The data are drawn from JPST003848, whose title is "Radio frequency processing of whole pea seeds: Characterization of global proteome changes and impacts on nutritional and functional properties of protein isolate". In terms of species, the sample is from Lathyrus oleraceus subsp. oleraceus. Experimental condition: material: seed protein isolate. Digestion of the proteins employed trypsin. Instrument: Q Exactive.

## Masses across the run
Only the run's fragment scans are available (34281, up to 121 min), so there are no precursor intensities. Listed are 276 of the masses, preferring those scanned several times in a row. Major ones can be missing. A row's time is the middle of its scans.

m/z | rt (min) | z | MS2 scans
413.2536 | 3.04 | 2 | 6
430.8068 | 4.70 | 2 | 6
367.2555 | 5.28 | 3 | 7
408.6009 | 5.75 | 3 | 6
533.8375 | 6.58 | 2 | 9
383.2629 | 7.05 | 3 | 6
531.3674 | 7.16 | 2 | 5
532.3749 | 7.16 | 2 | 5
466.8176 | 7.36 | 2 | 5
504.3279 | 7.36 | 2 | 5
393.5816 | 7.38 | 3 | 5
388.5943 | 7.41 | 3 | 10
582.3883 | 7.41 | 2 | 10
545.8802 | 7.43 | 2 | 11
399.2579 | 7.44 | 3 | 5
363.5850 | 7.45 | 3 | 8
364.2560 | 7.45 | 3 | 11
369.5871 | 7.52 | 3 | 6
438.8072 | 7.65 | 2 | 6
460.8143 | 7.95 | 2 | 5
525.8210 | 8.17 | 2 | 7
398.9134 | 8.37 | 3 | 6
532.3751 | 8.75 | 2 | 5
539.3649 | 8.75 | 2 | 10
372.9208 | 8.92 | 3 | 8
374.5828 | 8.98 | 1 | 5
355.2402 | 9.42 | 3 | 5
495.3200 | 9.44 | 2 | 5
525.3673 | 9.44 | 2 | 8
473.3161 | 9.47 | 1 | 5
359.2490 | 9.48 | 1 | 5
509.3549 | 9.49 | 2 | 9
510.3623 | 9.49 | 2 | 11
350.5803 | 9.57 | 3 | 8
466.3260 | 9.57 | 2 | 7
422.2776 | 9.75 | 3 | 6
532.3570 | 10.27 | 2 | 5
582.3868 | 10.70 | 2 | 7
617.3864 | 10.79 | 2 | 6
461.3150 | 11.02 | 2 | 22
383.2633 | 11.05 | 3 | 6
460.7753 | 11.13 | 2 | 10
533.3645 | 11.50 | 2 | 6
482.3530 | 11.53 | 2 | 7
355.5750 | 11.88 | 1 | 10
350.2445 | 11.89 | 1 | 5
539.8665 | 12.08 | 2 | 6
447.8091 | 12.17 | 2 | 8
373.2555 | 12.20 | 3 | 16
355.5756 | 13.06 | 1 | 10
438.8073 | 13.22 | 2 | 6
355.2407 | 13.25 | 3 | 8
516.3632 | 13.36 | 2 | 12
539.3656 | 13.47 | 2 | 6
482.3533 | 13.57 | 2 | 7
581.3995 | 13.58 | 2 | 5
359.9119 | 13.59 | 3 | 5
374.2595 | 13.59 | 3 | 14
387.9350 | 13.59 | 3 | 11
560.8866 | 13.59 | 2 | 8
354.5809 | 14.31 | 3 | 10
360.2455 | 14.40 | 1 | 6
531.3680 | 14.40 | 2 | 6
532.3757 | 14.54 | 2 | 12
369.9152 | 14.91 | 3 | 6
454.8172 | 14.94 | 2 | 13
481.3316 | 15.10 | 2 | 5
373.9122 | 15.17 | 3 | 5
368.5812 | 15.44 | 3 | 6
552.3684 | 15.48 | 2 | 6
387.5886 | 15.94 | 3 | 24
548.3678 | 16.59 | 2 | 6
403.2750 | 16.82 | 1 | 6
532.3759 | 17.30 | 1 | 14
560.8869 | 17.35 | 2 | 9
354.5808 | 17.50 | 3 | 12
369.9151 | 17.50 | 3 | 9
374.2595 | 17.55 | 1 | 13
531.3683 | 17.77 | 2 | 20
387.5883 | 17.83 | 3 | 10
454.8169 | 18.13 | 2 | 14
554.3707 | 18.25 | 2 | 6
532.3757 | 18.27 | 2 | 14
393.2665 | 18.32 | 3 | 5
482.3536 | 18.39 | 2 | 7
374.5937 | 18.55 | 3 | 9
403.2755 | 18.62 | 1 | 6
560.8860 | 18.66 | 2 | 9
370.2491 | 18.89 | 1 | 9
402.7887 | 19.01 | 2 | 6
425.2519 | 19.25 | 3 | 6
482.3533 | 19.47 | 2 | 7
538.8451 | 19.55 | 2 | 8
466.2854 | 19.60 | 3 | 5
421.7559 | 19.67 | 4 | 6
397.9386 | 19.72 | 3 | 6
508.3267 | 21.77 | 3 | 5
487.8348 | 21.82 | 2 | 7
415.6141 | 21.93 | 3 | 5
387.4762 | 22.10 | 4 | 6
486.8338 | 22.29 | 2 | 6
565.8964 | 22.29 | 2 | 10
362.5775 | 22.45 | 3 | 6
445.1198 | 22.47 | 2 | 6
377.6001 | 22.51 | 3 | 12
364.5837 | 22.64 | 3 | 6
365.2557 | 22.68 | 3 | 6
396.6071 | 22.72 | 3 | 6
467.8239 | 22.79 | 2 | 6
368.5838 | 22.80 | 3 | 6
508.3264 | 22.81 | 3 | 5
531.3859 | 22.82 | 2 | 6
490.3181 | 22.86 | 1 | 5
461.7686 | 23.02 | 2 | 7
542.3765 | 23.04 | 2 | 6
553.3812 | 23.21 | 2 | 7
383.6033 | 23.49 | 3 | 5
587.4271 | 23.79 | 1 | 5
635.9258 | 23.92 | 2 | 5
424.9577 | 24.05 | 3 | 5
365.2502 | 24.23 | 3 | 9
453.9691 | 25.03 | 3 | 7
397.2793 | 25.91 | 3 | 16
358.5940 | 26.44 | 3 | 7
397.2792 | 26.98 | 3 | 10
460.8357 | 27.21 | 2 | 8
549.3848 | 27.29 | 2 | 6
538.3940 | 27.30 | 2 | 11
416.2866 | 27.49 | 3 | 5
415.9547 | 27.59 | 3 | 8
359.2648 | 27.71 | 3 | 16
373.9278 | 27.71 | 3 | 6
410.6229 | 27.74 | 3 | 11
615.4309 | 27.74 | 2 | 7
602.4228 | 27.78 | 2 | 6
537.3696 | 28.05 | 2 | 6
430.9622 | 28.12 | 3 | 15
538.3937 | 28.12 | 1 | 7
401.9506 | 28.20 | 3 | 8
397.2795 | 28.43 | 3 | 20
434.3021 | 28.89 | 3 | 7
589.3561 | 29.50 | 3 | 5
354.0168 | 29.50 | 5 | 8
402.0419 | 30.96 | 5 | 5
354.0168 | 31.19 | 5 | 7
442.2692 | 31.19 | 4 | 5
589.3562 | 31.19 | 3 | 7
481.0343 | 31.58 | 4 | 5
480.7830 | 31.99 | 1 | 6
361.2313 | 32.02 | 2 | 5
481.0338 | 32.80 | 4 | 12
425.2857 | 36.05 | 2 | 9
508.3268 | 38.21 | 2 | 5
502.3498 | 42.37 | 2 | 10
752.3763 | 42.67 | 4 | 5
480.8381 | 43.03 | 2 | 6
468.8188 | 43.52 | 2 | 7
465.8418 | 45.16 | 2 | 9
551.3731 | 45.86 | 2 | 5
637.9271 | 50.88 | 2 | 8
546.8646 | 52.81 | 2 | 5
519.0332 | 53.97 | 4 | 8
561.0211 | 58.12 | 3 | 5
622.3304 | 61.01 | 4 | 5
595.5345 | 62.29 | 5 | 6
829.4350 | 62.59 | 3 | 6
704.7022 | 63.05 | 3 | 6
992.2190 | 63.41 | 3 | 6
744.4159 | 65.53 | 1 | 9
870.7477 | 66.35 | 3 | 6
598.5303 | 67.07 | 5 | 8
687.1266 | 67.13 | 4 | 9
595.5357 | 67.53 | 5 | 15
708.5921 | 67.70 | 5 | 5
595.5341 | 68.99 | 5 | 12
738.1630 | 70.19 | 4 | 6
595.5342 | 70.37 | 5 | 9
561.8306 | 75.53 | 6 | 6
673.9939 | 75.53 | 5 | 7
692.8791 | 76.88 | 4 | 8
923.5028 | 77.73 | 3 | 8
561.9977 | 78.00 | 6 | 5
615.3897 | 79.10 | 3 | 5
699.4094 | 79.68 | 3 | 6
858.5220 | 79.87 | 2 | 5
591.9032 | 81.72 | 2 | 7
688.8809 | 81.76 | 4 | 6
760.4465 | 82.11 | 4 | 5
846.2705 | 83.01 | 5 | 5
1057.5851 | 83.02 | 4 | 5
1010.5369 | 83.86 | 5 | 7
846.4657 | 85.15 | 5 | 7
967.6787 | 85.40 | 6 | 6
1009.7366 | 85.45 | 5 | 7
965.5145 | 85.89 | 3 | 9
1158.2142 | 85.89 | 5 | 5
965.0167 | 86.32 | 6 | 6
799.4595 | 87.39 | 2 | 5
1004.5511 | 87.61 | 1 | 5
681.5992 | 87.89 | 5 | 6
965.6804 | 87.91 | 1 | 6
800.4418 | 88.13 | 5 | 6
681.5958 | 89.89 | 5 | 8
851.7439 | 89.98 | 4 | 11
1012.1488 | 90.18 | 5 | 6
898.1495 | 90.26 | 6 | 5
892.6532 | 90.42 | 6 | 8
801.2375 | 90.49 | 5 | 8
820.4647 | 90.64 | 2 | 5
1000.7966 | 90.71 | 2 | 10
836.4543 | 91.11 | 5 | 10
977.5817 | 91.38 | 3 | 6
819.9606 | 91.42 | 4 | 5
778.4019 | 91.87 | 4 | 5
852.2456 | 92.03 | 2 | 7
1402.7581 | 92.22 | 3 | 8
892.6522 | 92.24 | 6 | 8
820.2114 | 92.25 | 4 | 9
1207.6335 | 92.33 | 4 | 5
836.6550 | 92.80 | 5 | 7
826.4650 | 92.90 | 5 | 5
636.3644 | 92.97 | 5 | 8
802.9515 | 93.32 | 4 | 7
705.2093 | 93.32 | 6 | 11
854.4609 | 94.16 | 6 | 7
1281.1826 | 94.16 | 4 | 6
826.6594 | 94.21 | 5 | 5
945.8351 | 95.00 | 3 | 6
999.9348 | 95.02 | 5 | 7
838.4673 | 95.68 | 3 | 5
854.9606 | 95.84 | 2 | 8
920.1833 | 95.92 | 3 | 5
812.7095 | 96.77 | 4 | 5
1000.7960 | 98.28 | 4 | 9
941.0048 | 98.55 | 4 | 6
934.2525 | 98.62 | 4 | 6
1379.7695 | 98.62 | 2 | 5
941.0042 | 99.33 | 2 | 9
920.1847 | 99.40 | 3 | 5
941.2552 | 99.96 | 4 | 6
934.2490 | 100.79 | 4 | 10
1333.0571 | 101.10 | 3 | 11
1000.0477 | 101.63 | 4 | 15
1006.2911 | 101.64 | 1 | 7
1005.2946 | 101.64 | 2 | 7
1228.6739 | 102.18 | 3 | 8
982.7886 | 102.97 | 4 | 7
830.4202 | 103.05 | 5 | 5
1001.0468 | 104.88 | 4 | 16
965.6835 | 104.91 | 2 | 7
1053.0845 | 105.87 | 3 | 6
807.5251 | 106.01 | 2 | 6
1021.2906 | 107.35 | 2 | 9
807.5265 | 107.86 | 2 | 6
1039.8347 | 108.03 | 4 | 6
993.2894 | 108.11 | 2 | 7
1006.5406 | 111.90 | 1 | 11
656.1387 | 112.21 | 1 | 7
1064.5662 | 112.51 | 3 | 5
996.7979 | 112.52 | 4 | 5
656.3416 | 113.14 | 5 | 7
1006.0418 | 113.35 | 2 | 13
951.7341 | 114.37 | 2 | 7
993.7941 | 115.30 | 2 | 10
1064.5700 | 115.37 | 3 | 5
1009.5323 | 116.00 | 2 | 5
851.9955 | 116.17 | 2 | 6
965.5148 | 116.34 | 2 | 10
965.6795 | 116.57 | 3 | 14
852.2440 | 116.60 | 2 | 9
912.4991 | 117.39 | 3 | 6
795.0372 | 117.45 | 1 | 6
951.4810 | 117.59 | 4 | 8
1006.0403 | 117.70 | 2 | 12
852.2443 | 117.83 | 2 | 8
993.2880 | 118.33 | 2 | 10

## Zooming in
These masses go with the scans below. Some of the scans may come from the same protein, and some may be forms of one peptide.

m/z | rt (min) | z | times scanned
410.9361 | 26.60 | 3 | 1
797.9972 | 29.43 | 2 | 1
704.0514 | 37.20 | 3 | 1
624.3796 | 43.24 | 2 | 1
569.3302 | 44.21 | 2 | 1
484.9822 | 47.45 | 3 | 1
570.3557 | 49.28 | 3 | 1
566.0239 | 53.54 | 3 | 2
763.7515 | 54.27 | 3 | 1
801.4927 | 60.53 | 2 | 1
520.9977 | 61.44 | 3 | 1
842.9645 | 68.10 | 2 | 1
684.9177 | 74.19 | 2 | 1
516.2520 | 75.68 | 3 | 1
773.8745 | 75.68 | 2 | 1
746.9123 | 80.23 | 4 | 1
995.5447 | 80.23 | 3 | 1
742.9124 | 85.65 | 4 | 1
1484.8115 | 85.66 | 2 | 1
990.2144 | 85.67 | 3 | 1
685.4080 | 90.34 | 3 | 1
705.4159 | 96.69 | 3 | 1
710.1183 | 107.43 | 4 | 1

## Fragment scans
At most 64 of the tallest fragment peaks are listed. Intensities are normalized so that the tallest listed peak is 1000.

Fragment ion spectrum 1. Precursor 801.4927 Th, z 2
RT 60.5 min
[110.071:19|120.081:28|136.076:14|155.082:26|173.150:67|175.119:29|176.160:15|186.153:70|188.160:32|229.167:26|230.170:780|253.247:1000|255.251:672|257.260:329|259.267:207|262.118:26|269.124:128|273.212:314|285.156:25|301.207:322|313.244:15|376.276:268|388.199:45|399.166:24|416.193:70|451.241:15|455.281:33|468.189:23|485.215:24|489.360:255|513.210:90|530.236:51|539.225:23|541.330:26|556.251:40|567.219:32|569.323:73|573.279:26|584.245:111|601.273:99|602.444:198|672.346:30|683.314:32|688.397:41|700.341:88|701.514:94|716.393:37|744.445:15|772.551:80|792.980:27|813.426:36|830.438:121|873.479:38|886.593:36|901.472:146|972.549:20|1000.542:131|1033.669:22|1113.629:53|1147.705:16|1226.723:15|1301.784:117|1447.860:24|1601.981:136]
Rank 1: [+229.1629]-APGNFNAVILK[+229.1629]
Match confidence: firm
Source protein: 60S ribosomal protein L18, variant 2 (KIW84_030969, A0A9D4XTS9)
Peaks accounted for:
376.276 y1
489.360 y2
602.444 y3
701.514 y4
772.551 y5
886.593 y6
1033.669 y7
1147.705 y8
1301.784 y10
301.207 b1
455.281 b3
569.323 b4
716.393 b5
830.438 b6
901.472 b7
1000.542 b8
1113.629 b9
273.212 a1
541.330 a4
688.397 a5
873.479 a7
972.549 a8
792.980 parent-NH3(2+)
1601.981 parent
269.124 int. PGN
285.156 int. NAV
416.193 int. PGNF
530.236 int. PGNFN
601.273 int. PGNFNA
120.081 immonium F
230.170 whole tag

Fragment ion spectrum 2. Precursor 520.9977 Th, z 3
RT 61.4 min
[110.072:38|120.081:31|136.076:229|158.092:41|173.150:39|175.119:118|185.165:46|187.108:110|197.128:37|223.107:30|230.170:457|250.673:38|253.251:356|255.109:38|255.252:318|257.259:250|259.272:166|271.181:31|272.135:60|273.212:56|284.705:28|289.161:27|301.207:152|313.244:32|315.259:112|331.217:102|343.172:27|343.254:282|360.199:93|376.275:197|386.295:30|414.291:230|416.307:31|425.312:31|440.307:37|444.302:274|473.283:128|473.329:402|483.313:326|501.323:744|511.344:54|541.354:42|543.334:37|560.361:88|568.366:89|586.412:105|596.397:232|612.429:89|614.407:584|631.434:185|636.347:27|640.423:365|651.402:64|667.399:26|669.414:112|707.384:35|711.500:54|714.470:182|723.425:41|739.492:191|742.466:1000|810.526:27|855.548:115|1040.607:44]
Rank 1: [+229.1629]-TLPVVVYSPK[+229.1629]
Match confidence: firm
Source protein: Uncharacterized protein (KIW84_051833, A0A9D4WM31)
Peaks accounted for:
376.275 y1
473.329 y2
560.361 y3
723.425 y4
331.217 b1
444.302 b2
541.354 b3
640.423 b4
739.492 b5
543.334 y3-NH3
416.307 a2
612.429 a4
711.500 a5
136.076 immonium Y
230.170 whole tag

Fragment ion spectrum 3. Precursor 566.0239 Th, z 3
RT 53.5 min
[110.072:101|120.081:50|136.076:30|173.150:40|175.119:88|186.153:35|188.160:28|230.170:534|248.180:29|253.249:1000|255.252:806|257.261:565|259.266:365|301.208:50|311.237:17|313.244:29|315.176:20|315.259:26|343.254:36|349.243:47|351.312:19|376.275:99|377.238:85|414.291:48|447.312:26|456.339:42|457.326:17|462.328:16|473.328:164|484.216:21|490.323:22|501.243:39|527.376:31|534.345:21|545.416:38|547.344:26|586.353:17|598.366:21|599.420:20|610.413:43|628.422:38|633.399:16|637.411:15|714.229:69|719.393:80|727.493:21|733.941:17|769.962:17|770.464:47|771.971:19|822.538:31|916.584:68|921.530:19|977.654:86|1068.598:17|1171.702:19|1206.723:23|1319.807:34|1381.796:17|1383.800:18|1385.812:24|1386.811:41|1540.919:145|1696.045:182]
Rank 1: [+229.1629]-FLGGDK[+229.1629]FPK[+229.1629]
Match confidence: good
Source protein: glutathione transferase (KIW84_076607, A0A9D4VYB3)
Peaks accounted for:
376.275 y1
473.328 y2
977.654 y4
1206.723 y7
1319.807 y8
377.238 b1
490.323 b2
547.344 b3
719.393 b5
586.353 b4-H2O
349.243 a1
462.328 a2
1696.045 parent
120.081 immonium F
230.170 whole tag

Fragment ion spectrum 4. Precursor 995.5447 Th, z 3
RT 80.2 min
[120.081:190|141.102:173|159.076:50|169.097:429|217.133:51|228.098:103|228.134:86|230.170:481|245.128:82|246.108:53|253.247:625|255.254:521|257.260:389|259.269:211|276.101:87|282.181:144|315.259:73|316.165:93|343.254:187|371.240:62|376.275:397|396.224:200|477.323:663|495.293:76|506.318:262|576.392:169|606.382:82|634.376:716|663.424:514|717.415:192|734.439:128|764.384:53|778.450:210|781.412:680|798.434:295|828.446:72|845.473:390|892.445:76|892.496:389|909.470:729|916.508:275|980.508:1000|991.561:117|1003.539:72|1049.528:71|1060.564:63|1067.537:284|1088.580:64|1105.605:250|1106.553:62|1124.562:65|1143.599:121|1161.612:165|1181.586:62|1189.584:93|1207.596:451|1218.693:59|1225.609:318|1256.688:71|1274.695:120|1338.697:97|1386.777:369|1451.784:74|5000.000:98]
Rank 1: [+229.1629]-LYQM[+15.9949]QASGTLLFPAINVNDSVTK[+229.1629]
Match confidence: firm
Source protein: a variant or close relative of Adenosylhomocysteinase (KIW84_052966, A0A9D4WQ43)
Peaks accounted for:
376.275 y1
477.323 y2
576.392 y3
663.424 y4
778.450 y5
892.496 y6
991.561 y7
1105.605 y8
1218.693 y9
1386.777 y11
343.254 b1
506.318 b2
634.376 b3
781.412 b4
909.470 b5
980.508 b6
1067.537 b7
1124.562 b8
1225.609 b9
1338.697 b10
1451.784 b11
1088.580 y8-NH3
717.415 b4-CH4SO
764.384 b4-NH3
845.473 b5-CH4SO
892.445 b5-NH3
916.508 b6-CH4SO
1003.539 b7-CH4SO
1049.528 b7-H2O
1060.564 b8-CH4SO
1106.553 b8-H2O
1161.612 b9-CH4SO
1207.596 b9-H2O
1274.695 b10-CH4SO
315.259 a1
606.382 a3
141.102 int. PA-CO
159.076 int. AS
169.097 int. PA
217.133 int. FP-CO
228.098 int. SGT-H2O
228.134 int. IN
245.128 int. FP
246.108 int. SGT
276.101 int. QM[+15.9949]
282.181 int. PAI
316.165 int. FPA
396.224 int. PAIN
495.293 int. PAINV
120.081 immonium F
230.170 whole tag

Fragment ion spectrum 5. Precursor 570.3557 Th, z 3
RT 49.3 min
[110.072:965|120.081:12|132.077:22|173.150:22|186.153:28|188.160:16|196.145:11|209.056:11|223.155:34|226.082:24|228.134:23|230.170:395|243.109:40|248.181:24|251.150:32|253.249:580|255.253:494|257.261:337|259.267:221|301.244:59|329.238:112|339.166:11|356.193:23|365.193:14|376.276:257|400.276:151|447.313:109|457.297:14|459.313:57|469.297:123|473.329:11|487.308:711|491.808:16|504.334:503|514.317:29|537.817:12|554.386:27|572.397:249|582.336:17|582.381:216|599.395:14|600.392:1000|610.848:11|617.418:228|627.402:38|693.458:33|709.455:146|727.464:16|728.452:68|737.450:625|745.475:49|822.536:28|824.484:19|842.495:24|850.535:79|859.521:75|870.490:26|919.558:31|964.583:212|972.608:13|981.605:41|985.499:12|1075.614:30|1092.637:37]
Rank 1: [+229.1629]-VASLHLNQLGAK[+229.1629]
Match confidence: firm
Source protein: Adenosylhomocysteinase (KIW84_052966, A0A9D4WQ43)
Peaks accounted for:
376.276 y1
447.313 y2
504.334 y3
617.418 y4
745.475 y5
859.521 y6
972.608 y7
329.238 b1
400.276 b2
487.308 b3
600.392 b4
737.450 b5
850.535 b6
964.583 b7
1092.637 b8
728.452 y5-NH3
842.495 y6-NH3
469.297 b3-H2O
582.381 b4-H2O
1075.614 b8-NH3
537.817 b8-H2O(2+)
301.244 a1
459.313 a3
572.397 a4
709.455 a5
822.536 a6
223.155 int. LH-CO
228.134 int. LN
243.109 int. NQ
251.150 int. LH
356.193 int. LNQ
365.193 int. HLN
110.072 immonium H
230.170 whole tag

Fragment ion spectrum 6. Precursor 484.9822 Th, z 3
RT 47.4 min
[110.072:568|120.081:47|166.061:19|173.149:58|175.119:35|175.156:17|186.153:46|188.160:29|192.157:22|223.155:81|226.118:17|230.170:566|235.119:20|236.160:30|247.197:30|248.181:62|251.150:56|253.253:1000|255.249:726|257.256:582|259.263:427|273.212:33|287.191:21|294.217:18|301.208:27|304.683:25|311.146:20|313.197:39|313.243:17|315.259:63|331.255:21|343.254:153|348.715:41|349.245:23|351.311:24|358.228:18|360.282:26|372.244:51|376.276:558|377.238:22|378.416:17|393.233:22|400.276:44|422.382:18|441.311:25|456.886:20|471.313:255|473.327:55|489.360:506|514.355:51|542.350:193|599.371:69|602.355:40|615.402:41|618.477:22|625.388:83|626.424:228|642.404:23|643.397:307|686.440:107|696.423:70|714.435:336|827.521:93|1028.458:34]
Rank 1: [+229.1629]-LQATALHLK[+229.1629]
Match confidence: firm
Source protein: Transcription factor (KIW84_056874, A0A9D4X1N6)
Peaks accounted for:
376.276 y1
489.360 y2
626.424 y3
343.254 b1
471.313 b2
542.350 b3
643.397 b4
714.435 b5
827.521 b6
625.388 b4-H2O
696.423 b5-H2O
315.259 a1
514.355 a3
615.402 a4
686.440 a5
223.155 int. LH-CO
251.150 int. LH
110.072 immonium H
230.170 whole tag

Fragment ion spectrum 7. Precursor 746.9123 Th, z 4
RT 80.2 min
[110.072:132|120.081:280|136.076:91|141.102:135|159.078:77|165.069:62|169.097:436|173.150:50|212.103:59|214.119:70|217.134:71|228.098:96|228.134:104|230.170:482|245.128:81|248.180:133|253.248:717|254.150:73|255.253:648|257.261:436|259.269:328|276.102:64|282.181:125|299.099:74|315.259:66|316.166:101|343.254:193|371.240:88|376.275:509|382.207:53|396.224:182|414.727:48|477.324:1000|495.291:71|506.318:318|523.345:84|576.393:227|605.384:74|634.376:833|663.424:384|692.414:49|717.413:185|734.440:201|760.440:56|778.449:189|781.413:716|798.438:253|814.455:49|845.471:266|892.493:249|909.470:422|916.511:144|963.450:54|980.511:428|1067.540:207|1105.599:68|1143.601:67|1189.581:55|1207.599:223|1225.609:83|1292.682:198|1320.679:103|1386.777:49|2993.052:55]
Same neutral mass as scan 4, in a different charge state and at about the same time. Recurring here: that scan's y1, y2, y3, y4, y5, y6, y8 and y11.
Rank 1: [+229.1629]-LYQM[+15.9949]QASGTLLFPAINVNDSVTK[+229.1629]
Match confidence: firm
Source protein: a variant or close relative of Adenosylhomocysteinase (KIW84_052966, A0A9D4WQ43)
Peaks accounted for:
376.275 y1
477.324 y2
576.393 y3
663.424 y4
778.449 y5
892.493 y6
1105.599 y8
1386.777 y11
343.254 b1
506.318 b2
634.376 b3
781.413 b4
909.470 b5
980.511 b6
1067.540 b7
1225.609 b9
760.440 y5-H2O
717.413 b4-CH4SO
845.471 b5-CH4SO
916.511 b6-CH4SO
1207.599 b9-H2O
1320.679 b10-H2O
315.259 a1
141.102 int. PA-CO
159.078 int. AS
169.097 int. PA
214.119 int. NV
217.134 int. FP-CO
228.134 int. IN
245.128 int. FP
276.102 int. QM[+15.9949]
282.181 int. PAI
316.166 int. FPA
396.224 int. PAIN
495.291 int. PAINV
120.081 immonium F
136.076 immonium Y
230.170 whole tag

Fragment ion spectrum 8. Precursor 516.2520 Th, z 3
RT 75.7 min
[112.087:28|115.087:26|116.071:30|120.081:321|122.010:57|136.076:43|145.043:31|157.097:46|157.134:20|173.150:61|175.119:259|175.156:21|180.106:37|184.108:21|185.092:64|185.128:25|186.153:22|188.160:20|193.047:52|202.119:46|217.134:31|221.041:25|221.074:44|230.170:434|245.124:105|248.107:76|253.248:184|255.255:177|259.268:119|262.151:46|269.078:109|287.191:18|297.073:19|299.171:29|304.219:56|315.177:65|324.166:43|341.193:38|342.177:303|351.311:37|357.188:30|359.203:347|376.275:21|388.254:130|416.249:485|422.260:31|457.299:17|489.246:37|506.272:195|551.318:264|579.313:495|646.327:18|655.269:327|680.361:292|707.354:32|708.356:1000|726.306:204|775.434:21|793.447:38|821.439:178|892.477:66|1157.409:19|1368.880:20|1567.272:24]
Rank 1: [+229.1629]-WYEIAC[+45.9877]FPSR
Match confidence: good
Source protein: Lipocalin/cytosolic fatty-acid binding domain-containing protein (KIW84_040233, A0A9D4X6I8)
Peaks accounted for:
175.119 y1
262.151 y2
359.203 y3
180.106 y3(2+)
506.272 y4
655.269 y5
726.306 y6
416.249 b1
579.313 b2
708.356 b3
821.439 b4
892.477 b5
245.124 y2-NH3
341.193 y3-H2O
342.177 y3-NH3
489.246 y4-NH3
388.254 a1
551.318 a2
680.361 a3
793.447 a4
157.097 int. PS-CO
157.134 int. IA-CO
185.092 int. PS
185.128 int. IA
193.047 int. AC[+45.9877]-CO
221.041 int. AC[+45.9877]
269.078 int. C[+45.9877]F-CO
297.073 int. C[+45.9877]F
112.087 immonium R-NH3
120.081 immonium F
136.076 immonium Y
230.170 whole tag

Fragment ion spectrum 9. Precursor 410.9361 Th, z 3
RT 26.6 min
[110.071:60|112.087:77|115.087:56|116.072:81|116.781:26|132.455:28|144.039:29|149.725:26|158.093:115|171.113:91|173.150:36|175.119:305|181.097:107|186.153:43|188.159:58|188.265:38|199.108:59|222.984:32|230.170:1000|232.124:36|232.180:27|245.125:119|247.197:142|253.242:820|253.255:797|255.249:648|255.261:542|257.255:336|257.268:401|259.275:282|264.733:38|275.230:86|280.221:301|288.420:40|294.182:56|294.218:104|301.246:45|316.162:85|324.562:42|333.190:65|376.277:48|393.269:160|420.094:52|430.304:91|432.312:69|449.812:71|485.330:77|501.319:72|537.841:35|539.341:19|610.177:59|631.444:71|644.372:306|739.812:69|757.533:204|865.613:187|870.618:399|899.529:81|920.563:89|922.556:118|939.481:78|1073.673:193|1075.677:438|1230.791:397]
Rank 1: [+229.1629]-K[+229.1629]GLP[+15.9949]VSR
Match confidence: speculative
Source protein: Serine aminopeptidase S33 domain-containing protein (KIW84_010727, A0A9D5BBR5), if the peptide is right
Peaks accounted for:
175.119 y1
294.182 y5(2+)
644.372 y6
294.218 b1(2+)
757.533 b3
485.330 b5(2+)
158.093 y1-NH3
245.125 y2-NH3
1230.791 parent
112.087 immonium R-NH3
230.170 whole tag

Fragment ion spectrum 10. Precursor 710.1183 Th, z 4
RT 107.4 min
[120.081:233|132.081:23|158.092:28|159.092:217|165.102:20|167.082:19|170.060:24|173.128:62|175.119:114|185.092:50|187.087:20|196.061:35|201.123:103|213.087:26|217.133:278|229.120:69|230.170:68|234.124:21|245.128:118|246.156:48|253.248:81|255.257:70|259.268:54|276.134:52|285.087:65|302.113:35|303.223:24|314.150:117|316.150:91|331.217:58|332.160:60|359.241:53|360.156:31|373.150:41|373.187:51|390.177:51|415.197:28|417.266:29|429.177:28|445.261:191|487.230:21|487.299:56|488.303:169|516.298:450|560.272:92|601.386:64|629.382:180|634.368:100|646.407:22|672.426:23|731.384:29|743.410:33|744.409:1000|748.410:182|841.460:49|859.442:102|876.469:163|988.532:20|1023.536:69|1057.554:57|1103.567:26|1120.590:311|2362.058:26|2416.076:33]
Rank 1: [+229.1629]-TNALDPFSLDLWDPFQNFQLAR
Match confidence: fair
Peaks accounted for:
175.119 y1
246.156 y2
359.241 y3
487.299 y4
634.368 y5
748.410 y6
876.469 y7
1023.536 y8
1120.590 y9
331.217 b1
445.261 b2
516.298 b3
629.382 b4
744.409 b5
841.460 b6
988.532 b7
158.092 y1-NH3
731.384 y6-NH3
859.442 y7-NH3
1103.567 y9-NH3
1057.554 b8-H2O
303.223 a1
417.266 a2
488.303 a3
601.386 a4
173.128 int. SL-CO
185.092 int. DP-CO
201.123 int. SL
213.087 int. DP
217.133 int. PF-CO
229.120 int. LD
245.128 int. PF
276.134 int. FQ
302.113 int. WD
314.150 int. PFS-H2O
316.150 int. SLD
332.160 int. PFS
360.156 int. DPF
373.187 int. PFQ
390.177 int. FQN
415.197 int. DLW
487.230 int. PFQN
560.272 int. PFSLD
120.081 immonium F
159.092 immonium W
230.170 whole tag

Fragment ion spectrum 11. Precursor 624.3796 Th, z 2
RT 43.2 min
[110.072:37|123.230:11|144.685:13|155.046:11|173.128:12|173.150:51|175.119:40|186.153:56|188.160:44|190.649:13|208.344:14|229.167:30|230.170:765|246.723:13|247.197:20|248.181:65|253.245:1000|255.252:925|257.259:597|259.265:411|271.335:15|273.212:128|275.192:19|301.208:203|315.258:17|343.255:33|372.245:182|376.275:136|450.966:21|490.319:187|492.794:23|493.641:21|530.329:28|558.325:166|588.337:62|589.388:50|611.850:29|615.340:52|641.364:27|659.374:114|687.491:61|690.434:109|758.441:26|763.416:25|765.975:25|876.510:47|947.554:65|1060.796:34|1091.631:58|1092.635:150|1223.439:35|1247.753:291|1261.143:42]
Rank 1: [+229.1629]-AAWTVNK[+229.1629]
Match confidence: firm
Source protein: glutathione transferase (KIW84_076607, A0A9D4VYB3)
Peaks accounted for:
376.275 y1
490.319 y2
589.388 y3
690.434 y4
876.510 y5
947.554 y6
301.208 b1
372.245 b2
558.325 b3
659.374 b4
758.441 b5
641.364 b4-H2O
273.212 a1
530.329 a3
1247.753 parent
230.170 whole tag

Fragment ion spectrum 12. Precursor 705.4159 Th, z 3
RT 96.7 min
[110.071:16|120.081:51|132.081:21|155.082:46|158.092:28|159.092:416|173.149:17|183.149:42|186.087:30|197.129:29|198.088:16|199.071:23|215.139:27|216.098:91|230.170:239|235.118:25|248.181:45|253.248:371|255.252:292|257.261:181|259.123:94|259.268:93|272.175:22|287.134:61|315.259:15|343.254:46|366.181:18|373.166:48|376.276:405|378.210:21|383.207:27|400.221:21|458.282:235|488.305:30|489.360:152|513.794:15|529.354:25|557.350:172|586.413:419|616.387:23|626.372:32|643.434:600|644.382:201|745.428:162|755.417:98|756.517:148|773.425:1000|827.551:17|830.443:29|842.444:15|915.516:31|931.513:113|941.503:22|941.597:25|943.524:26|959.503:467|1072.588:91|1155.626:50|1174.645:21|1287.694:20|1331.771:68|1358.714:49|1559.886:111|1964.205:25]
Rank 1: [+229.1629]-LDVSEWLTNALGPLK[+229.1629]
Match confidence: firm
Source protein: Alanine--tRNA ligase (KIW84_074006, A0A9D4VSK7)
Peaks accounted for:
376.276 y1
489.360 y2
586.413 y3
643.434 y4
756.517 y5
827.551 y6
941.597 y7
343.254 b1
458.282 b2
557.350 b3
644.382 b4
773.425 b5
959.503 b6
1072.588 b7
1358.714 b10
626.372 b4-H2O
755.417 b5-H2O
1155.626 b8-H2O
315.259 a1
529.354 a3
616.387 a4
745.428 a5
931.513 a6
155.082 int. GP
158.092 int. NA-CO
186.087 int. NA
197.129 int. LT-H2O
198.088 int. TN-H2O
215.139 int. LT
216.098 int. TN
287.134 int. TNA
400.221 int. LTNA
159.092 immonium W
230.170 whole tag

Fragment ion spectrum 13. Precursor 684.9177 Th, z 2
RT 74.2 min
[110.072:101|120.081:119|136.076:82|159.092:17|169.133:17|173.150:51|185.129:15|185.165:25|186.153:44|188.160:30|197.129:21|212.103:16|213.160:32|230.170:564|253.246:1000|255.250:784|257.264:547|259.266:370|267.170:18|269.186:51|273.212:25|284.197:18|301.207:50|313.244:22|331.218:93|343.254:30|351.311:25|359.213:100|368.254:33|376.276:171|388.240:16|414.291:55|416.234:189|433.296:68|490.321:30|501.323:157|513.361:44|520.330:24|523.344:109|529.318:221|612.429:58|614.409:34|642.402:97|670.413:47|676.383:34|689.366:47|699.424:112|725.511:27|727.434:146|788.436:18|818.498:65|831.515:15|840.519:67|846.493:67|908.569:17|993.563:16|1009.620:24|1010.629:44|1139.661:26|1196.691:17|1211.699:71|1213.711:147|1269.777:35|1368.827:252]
Rank 1: [+229.1629]-EGLLGFFK[+229.1629]
Match confidence: firm
Source protein: glutathione transferase (KIW84_076607, A0A9D4VYB3)
Peaks accounted for:
376.276 y1
523.344 y2
670.413 y3
727.434 y4
840.519 y5
1010.629 y7
359.213 b1
416.234 b2
529.318 b3
642.402 b4
699.424 b5
846.493 b6
993.563 b7
331.218 a1
388.240 a2
501.323 a3
614.409 a4
818.498 a6
1368.827 parent
284.197 int. GLL
120.081 immonium F
230.170 whole tag

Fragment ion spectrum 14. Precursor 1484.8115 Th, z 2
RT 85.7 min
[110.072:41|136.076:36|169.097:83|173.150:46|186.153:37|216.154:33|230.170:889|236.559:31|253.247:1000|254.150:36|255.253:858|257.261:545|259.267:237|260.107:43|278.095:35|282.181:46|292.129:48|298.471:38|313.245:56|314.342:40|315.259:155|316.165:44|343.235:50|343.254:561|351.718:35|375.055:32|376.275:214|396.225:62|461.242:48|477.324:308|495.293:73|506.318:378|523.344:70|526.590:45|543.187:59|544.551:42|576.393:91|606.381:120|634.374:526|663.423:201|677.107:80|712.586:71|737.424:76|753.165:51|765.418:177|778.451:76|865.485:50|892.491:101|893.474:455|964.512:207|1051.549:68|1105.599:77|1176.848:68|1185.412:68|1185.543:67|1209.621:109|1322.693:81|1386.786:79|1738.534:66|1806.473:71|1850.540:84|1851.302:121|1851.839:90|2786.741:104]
Against scan 4, this peptide measures about 16.00 Da lighter. Shared peaks include that scan's y1, y2, y3, y4, y5, y6, y8 and y11. Moved by the same mass: scan 4's b4 to 765.418, b5 to 893.474, b6 to 964.512, b7 to 1051.549, b9 to 1209.621.
Rank 1: [+229.1629]-LYQMQASGTLLFPAINVNDSVTK[+229.1629]
Match confidence: firm
Source protein: a variant or close relative of Adenosylhomocysteinase (KIW84_052966, A0A9D4WQ43)
Peaks accounted for:
376.275 y1
477.324 y2
576.393 y3
663.423 y4
778.451 y5
892.491 y6
1105.599 y8
1386.786 y11
343.254 b1
506.318 b2
634.374 b3
765.418 b4
893.474 b5
964.512 b6
1051.549 b7
1209.621 b9
1322.693 b10
315.259 a1
606.381 a3
737.424 a4
865.485 a5
169.097 int. PA
260.107 int. QM
282.181 int. PAI
292.129 int. YQ
316.165 int. FPA
396.225 int. PAIN
495.293 int. PAINV
136.076 immonium Y
230.170 whole tag

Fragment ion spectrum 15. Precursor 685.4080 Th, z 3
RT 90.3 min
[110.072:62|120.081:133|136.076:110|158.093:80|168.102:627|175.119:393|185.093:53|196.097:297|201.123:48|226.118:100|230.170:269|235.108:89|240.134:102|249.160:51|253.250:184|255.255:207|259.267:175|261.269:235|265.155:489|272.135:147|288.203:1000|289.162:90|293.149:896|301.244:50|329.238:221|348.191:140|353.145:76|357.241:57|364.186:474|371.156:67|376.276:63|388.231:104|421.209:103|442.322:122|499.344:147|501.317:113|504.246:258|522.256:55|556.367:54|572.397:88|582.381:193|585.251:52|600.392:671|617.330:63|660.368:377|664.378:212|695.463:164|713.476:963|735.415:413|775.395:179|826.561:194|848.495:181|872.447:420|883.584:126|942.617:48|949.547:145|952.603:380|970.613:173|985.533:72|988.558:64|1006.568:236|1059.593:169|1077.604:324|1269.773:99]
Rank 1: [+229.1629]-VIGTLLGSVLPDGTVDIR
Match confidence: firm
Source protein: Eukaryotic translation initiation factor 3 subunit F (KIW84_053718, A0A9D4WTV4)
Peaks accounted for:
175.119 y1
288.203 y2
660.368 y6
775.395 y7
872.447 y8
985.533 y9
329.238 b1
442.322 b2
499.344 b3
600.392 b4
713.476 b5
826.561 b6
883.584 b7
970.613 b8
158.093 y1-NH3
582.381 b4-H2O
695.463 b5-H2O
952.603 b8-H2O
301.244 a1
572.397 a4
942.617 a8
201.123 int. TV
371.156 int. PDGT
585.251 int. PDGTVD
230.170 whole tag

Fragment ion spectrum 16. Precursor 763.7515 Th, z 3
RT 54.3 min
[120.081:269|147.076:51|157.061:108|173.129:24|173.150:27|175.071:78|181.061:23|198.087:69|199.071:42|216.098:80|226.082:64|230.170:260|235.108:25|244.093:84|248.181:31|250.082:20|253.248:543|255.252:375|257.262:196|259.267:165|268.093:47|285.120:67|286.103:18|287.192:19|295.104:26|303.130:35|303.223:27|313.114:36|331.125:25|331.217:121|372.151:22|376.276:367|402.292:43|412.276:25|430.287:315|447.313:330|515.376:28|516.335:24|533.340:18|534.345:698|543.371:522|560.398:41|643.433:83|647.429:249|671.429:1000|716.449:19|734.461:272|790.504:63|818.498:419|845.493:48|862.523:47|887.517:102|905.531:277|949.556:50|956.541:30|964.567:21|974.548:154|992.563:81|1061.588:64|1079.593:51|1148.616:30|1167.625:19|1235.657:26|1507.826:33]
Rank 1: [+229.1629]-TVLQFSSSSSSSQSLSAK[+229.1629]
Match confidence: firm
Source protein: Eukaryotic translation initiation factor 3 subunit F (KIW84_053718, A0A9D4WTV4)
Peaks accounted for:
376.276 y1
447.313 y2
534.345 y3
647.429 y4
734.461 y5
862.523 y6
949.556 y7
331.217 b1
430.287 b2
543.371 b3
671.429 b4
818.498 b5
905.531 b6
992.563 b7
1079.593 b8
516.335 y3-H2O
716.449 y5-H2O
845.493 y6-NH3
412.276 b2-H2O
887.517 b6-H2O
974.548 b7-H2O
1061.588 b8-H2O
1148.616 b9-H2O
1235.657 b10-H2O
303.223 a1
402.292 a2
515.376 a3
643.433 a4
790.504 a5
964.567 a7
147.076 int. SS-CO
157.061 int. SS-H2O
175.071 int. SS
198.087 int. SQ-H2O
216.098 int. SQ
235.108 int. FS
285.120 int. SSQ-H2O
303.130 int. SSQ
120.081 immonium F
230.170 whole tag

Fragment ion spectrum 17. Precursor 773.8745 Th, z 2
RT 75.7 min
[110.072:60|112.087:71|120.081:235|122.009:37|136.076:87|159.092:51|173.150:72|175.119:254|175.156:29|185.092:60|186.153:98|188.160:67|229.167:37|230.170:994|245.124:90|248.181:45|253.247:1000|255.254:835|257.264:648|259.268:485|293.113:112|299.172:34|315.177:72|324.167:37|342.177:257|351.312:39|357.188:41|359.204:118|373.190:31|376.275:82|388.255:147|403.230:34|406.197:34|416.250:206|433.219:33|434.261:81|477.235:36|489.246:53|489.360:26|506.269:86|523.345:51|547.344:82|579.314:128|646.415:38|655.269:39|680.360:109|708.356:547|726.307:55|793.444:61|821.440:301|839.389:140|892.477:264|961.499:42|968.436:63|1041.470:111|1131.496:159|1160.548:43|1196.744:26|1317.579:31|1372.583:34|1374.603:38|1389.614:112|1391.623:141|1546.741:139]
Same neutral mass as scan 8, in a different charge state and at about the same time. The peaks in common include that scan's b3, b4, b5, y1, y3, y4, y5 and y6.
Rank 1: [+229.1629]-WYEIAC[+45.9877]FPSR
Match confidence: good
Source protein: Lipocalin/cytosolic fatty-acid binding domain-containing protein (KIW84_040233, A0A9D4X6I8)
Peaks accounted for:
175.119 y1
359.204 y3
506.269 y4
655.269 y5
726.307 y6
839.389 y7
968.436 y8
1131.496 y9
416.250 b1
579.314 b2
708.356 b3
821.440 b4
892.477 b5
1041.470 b6
245.124 y2-NH3
342.177 y3-NH3
489.246 y4-NH3
388.255 a1
680.360 a3
793.444 a4
1546.741 parent
406.197 int. YEI
477.235 int. YEIA
112.087 immonium R-NH3
120.081 immonium F
136.076 immonium Y
159.092 immonium W
230.170 whole tag

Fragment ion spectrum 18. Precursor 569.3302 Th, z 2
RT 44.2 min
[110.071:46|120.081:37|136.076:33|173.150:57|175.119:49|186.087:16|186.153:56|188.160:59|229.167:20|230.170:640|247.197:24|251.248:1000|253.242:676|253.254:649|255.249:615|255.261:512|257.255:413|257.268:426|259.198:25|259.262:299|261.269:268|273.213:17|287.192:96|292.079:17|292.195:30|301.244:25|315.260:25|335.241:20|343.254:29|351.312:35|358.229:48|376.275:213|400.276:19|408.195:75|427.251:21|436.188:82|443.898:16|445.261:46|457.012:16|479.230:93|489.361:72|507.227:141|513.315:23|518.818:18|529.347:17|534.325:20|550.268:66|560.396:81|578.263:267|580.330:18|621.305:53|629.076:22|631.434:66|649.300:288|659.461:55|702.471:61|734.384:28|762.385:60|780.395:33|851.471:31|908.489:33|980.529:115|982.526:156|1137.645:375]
Rank 1: [+229.1629]-GC[+45.9877]AAALK[+229.1629]
Match confidence: good
Source protein: Adenosylhomocysteinase (KIW84_052966, A0A9D4WQ43)
Peaks accounted for:
376.275 y1
489.361 y2
560.396 y3
631.434 y4
702.471 y5
851.471 y6
287.192 b1
436.188 b2
507.227 b3
578.263 b4
649.300 b5
762.385 b6
259.198 a1
408.195 a2
479.230 a3
550.268 a4
621.305 a5
1137.645 parent
230.170 whole tag

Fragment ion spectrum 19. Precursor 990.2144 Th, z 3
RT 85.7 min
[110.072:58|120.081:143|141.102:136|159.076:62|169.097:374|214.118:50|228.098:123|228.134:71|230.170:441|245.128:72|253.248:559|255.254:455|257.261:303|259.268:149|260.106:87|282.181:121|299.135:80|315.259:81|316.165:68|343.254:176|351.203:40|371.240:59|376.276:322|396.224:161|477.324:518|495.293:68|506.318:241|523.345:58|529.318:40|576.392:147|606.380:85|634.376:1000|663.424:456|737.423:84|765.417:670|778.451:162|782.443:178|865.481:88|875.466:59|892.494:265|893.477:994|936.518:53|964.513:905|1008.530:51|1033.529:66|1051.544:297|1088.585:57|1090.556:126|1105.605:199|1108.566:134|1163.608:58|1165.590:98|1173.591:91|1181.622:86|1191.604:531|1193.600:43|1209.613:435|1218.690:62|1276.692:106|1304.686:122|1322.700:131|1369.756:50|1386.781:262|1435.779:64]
The same neutral mass as scan 14, in a different charge state and at about the same time. The peaks in common include scan 14's y1, y2, y3, y4, y5, y6, y8 and y11.
Rank 1: [+229.1629]-LYQMQASGTLLFPAINVNDSVTK[+229.1629]
Match confidence: firm
Source protein: a variant or close relative of Adenosylhomocysteinase (KIW84_052966, A0A9D4WQ43)
Peaks accounted for:
376.276 y1
477.324 y2
576.392 y3
663.424 y4
778.451 y5
892.494 y6
1105.605 y8
1218.690 y9
1386.781 y11
343.254 b1
506.318 b2
634.376 b3
765.417 b4
893.477 b5
964.513 b6
1051.544 b7
1108.566 b8
1209.613 b9
1322.700 b10
1435.779 b11
1088.585 y8-NH3
1369.756 y11-NH3
875.466 b5-H2O
1033.529 b7-H2O
1090.556 b8-H2O
1191.604 b9-H2O
1304.686 b10-H2O
315.259 a1
606.380 a3
737.423 a4
865.481 a5
936.518 a6
1181.622 a9
141.102 int. PA-CO
159.076 int. AS
169.097 int. PA
214.118 int. NV
228.134 int. IN
245.128 int. FP
260.106 int. QM
282.181 int. PAI
316.165 int. FPA
396.224 int. PAIN
495.293 int. PAINV
120.081 immonium F
230.170 whole tag

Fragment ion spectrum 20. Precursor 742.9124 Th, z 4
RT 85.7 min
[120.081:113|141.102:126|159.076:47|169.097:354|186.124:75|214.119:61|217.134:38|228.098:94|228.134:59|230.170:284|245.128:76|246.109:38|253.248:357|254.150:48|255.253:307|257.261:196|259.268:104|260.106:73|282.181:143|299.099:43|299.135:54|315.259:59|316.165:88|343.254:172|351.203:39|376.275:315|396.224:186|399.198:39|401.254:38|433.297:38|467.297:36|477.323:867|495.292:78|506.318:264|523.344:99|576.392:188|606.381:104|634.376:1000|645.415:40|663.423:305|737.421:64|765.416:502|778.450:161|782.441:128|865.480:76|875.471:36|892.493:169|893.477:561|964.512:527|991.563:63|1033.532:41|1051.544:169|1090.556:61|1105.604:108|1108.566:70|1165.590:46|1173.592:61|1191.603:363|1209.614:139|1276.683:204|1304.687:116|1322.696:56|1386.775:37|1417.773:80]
Same neutral mass as scan 19, at another charge and at about the same time. Shared peaks include that scan's y1, y2, y3, y4, y5, y6, y8 and y11.
Rank 1: [+229.1629]-LYQMQASGTLLFPAINVNDSVTK[+229.1629]
Match confidence: firm
Source protein: a variant or close relative of Adenosylhomocysteinase (KIW84_052966, A0A9D4WQ43)
Peaks accounted for:
376.275 y1
477.323 y2
576.392 y3
663.423 y4
778.450 y5
892.493 y6
991.563 y7
1105.604 y8
1386.775 y11
343.254 b1
506.318 b2
634.376 b3
765.416 b4
893.477 b5
964.512 b6
1051.544 b7
1108.566 b8
1209.614 b9
1322.696 b10
645.415 y4-H2O
875.471 b5-H2O
1033.532 b7-H2O
1090.556 b8-H2O
1191.603 b9-H2O
1304.687 b10-H2O
1417.773 b11-H2O
315.259 a1
606.381 a3
737.421 a4
865.480 a5
141.102 int. PA-CO
159.076 int. AS
169.097 int. PA
186.124 int. NV-CO
214.119 int. NV
217.134 int. FP-CO
228.098 int. SGT-H2O
228.134 int. IN
245.128 int. FP
246.109 int. SGT
260.106 int. QM
282.181 int. PAI
316.165 int. FPA
396.224 int. PAIN
495.292 int. PAINV
120.081 immonium F
230.170 whole tag

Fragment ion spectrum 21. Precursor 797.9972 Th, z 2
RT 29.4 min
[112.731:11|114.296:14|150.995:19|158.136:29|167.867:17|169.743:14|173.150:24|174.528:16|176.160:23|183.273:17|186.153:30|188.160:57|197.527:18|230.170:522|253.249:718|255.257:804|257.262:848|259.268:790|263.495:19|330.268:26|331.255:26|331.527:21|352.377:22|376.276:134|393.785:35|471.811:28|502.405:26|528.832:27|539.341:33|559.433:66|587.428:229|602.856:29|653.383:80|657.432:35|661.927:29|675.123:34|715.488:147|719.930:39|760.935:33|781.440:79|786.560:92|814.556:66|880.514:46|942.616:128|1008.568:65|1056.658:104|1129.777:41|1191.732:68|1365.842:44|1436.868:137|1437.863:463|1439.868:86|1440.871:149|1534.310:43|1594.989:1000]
Rank 1: [+229.1629]-K[+229.1629]LNAGNYK[+229.1629]
Match confidence: tentative
Peaks accounted for:
376.276 y1
539.341 y2
653.383 y3
781.440 y5
1008.568 y7
587.428 b1
814.556 b3
942.616 b5
471.811 b5(2+)
1056.658 b6
528.832 b6(2+)
559.433 a1
786.560 a3
1594.989 parent
230.170 whole tag

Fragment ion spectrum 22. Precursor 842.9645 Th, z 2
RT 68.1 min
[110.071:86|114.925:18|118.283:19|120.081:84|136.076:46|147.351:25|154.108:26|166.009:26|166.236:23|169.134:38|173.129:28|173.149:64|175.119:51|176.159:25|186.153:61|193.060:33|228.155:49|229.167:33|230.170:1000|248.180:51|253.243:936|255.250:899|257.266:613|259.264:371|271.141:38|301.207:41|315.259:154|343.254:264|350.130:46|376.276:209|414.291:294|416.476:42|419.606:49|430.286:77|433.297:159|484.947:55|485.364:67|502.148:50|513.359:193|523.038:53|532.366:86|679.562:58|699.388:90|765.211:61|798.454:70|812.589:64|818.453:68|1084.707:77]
Rank 1: [+229.1629]-IAVVC[+45.9877]GYGDVGK[+229.1629]
Match confidence: fair
Source protein: Adenosylhomocysteinase (KIW84_052966, A0A9D4WQ43), if the peptide is right
Peaks accounted for:
376.276 y1
433.297 y2
532.366 y3
343.254 b1
414.291 b2
513.359 b3
818.453 b6
315.259 a1
485.364 a3
136.076 immonium Y
230.170 whole tag

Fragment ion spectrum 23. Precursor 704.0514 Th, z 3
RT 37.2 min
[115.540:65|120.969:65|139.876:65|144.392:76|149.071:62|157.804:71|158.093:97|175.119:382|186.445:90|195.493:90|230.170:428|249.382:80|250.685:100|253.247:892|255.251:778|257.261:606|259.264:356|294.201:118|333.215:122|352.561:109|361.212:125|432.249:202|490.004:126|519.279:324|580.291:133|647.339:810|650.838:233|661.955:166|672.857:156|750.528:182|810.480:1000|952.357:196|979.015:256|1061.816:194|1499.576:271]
Rank 1: [+229.1629]-MASQPTNNARPPTVQIR
Match confidence: good
Source protein: Ras- protein RABD2a (KIW84_033282, A0A9D4XW79)
Peaks accounted for:
175.119 y1
810.480 y7
361.212 b1
432.249 b2
519.279 b3
647.339 b4
650.838 b10(2+)
158.093 y1-NH3
333.215 a1
230.170 whole tag

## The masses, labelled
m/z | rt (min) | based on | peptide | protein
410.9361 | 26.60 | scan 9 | [+229.1629]-K[+229.1629]GLP[+15.9949]VSR (only a guess) | Serine aminopeptidase S33 domain-containing protein (A0A9D5BBR5), if the peptide is right
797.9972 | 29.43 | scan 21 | [+229.1629]-K[+229.1629]LNAGNYK[+229.1629] (only a guess) | -
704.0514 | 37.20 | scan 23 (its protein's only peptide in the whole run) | [+229.1629]-MASQPTNNARPPTVQIR | Ras- protein RABD2a (A0A9D4XW79) (rests on one peptide)
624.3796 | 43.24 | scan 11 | [+229.1629]-AAWTVNK[+229.1629] | glutathione transferase (A0A9D4VYB3)
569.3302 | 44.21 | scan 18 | [+229.1629]-GC[+45.9877]AAALK[+229.1629] | Adenosylhomocysteinase (A0A9D4WQ43)
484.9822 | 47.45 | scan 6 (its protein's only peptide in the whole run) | [+229.1629]-LQATALHLK[+229.1629] | Transcription factor (A0A9D4X1N6) (rests on one peptide)
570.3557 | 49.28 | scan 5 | [+229.1629]-VASLHLNQLGAK[+229.1629] | Adenosylhomocysteinase (A0A9D4WQ43)
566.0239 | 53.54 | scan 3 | [+229.1629]-FLGGDK[+229.1629]FPK[+229.1629] | glutathione transferase (A0A9D4VYB3)
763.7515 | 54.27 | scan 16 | [+229.1629]-TVLQFSSSSSSSQSLSAK[+229.1629] | Eukaryotic translation initiation factor 3 subunit F (A0A9D4WTV4)
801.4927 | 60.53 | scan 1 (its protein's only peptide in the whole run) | [+229.1629]-APGNFNAVILK[+229.1629] | 60S ribosomal protein L18, variant 2 (A0A9D4XTS9) (rests on one peptide)
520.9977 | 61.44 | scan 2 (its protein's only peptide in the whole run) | [+229.1629]-TLPVVVYSPK[+229.1629] | Uncharacterized protein (A0A9D4WM31) (rests on one peptide)
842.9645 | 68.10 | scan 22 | [+229.1629]-IAVVC[+45.9877]GYGDVGK[+229.1629] (uncertain) | Adenosylhomocysteinase (A0A9D4WQ43), if the peptide is right
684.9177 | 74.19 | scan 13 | [+229.1629]-EGLLGFFK[+229.1629] | glutathione transferase (A0A9D4VYB3)
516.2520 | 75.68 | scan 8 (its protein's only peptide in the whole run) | [+229.1629]-WYEIAC[+45.9877]FPSR | Lipocalin/cytosolic fatty-acid binding domain-containing protein (A0A9D4X6I8) (rests on one peptide)
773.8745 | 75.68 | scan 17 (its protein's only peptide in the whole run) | [+229.1629]-WYEIAC[+45.9877]FPSR | Lipocalin/cytosolic fatty-acid binding domain-containing protein (A0A9D4X6I8) (rests on one peptide)
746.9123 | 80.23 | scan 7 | [+229.1629]-LYQM[+15.9949]QASGTLLFPAINVNDSVTK[+229.1629] | a variant or close relative of Adenosylhomocysteinase (A0A9D4WQ43)
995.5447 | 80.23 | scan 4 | [+229.1629]-LYQM[+15.9949]QASGTLLFPAINVNDSVTK[+229.1629] | a variant or close relative of Adenosylhomocysteinase (A0A9D4WQ43)
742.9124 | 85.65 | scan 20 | [+229.1629]-LYQMQASGTLLFPAINVNDSVTK[+229.1629] | a variant or close relative of Adenosylhomocysteinase (A0A9D4WQ43)
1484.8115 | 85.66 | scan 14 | [+229.1629]-LYQMQASGTLLFPAINVNDSVTK[+229.1629] | a variant or close relative of Adenosylhomocysteinase (A0A9D4WQ43)
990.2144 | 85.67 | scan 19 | [+229.1629]-LYQMQASGTLLFPAINVNDSVTK[+229.1629] | a variant or close relative of Adenosylhomocysteinase (A0A9D4WQ43)
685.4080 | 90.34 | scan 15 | [+229.1629]-VIGTLLGSVLPDGTVDIR | Eukaryotic translation initiation factor 3 subunit F (A0A9D4WTV4)
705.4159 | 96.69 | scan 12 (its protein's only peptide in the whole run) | [+229.1629]-LDVSEWLTNALGPLK[+229.1629] | Alanine--tRNA ligase (A0A9D4VSK7) (rests on one peptide)
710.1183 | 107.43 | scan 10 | [+229.1629]-TNALDPFSLDLWDPFQNFQLAR (uncertain) | -

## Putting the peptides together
- Scans 3, 11 and 13: 3 peptides of glutathione transferase (KIW84_076607, A0A9D4VYB3). These scans cover residues 117-123, 179-187 and 209-216 of its 226 residues.
- Scans 4, 5, 7, 14, 18, 19 and 20: 3 peptides of Adenosylhomocysteinase (KIW84_052966, A0A9D4WQ43) or of its close relatives. Scan 22 may belong here too.
- Scans 15 and 16: 2 peptides of Eukaryotic translation initiation factor 3 subunit F (KIW84_053718, A0A9D4WTV4). These scans cover residues 7-24 and 47-64 of its 288 residues.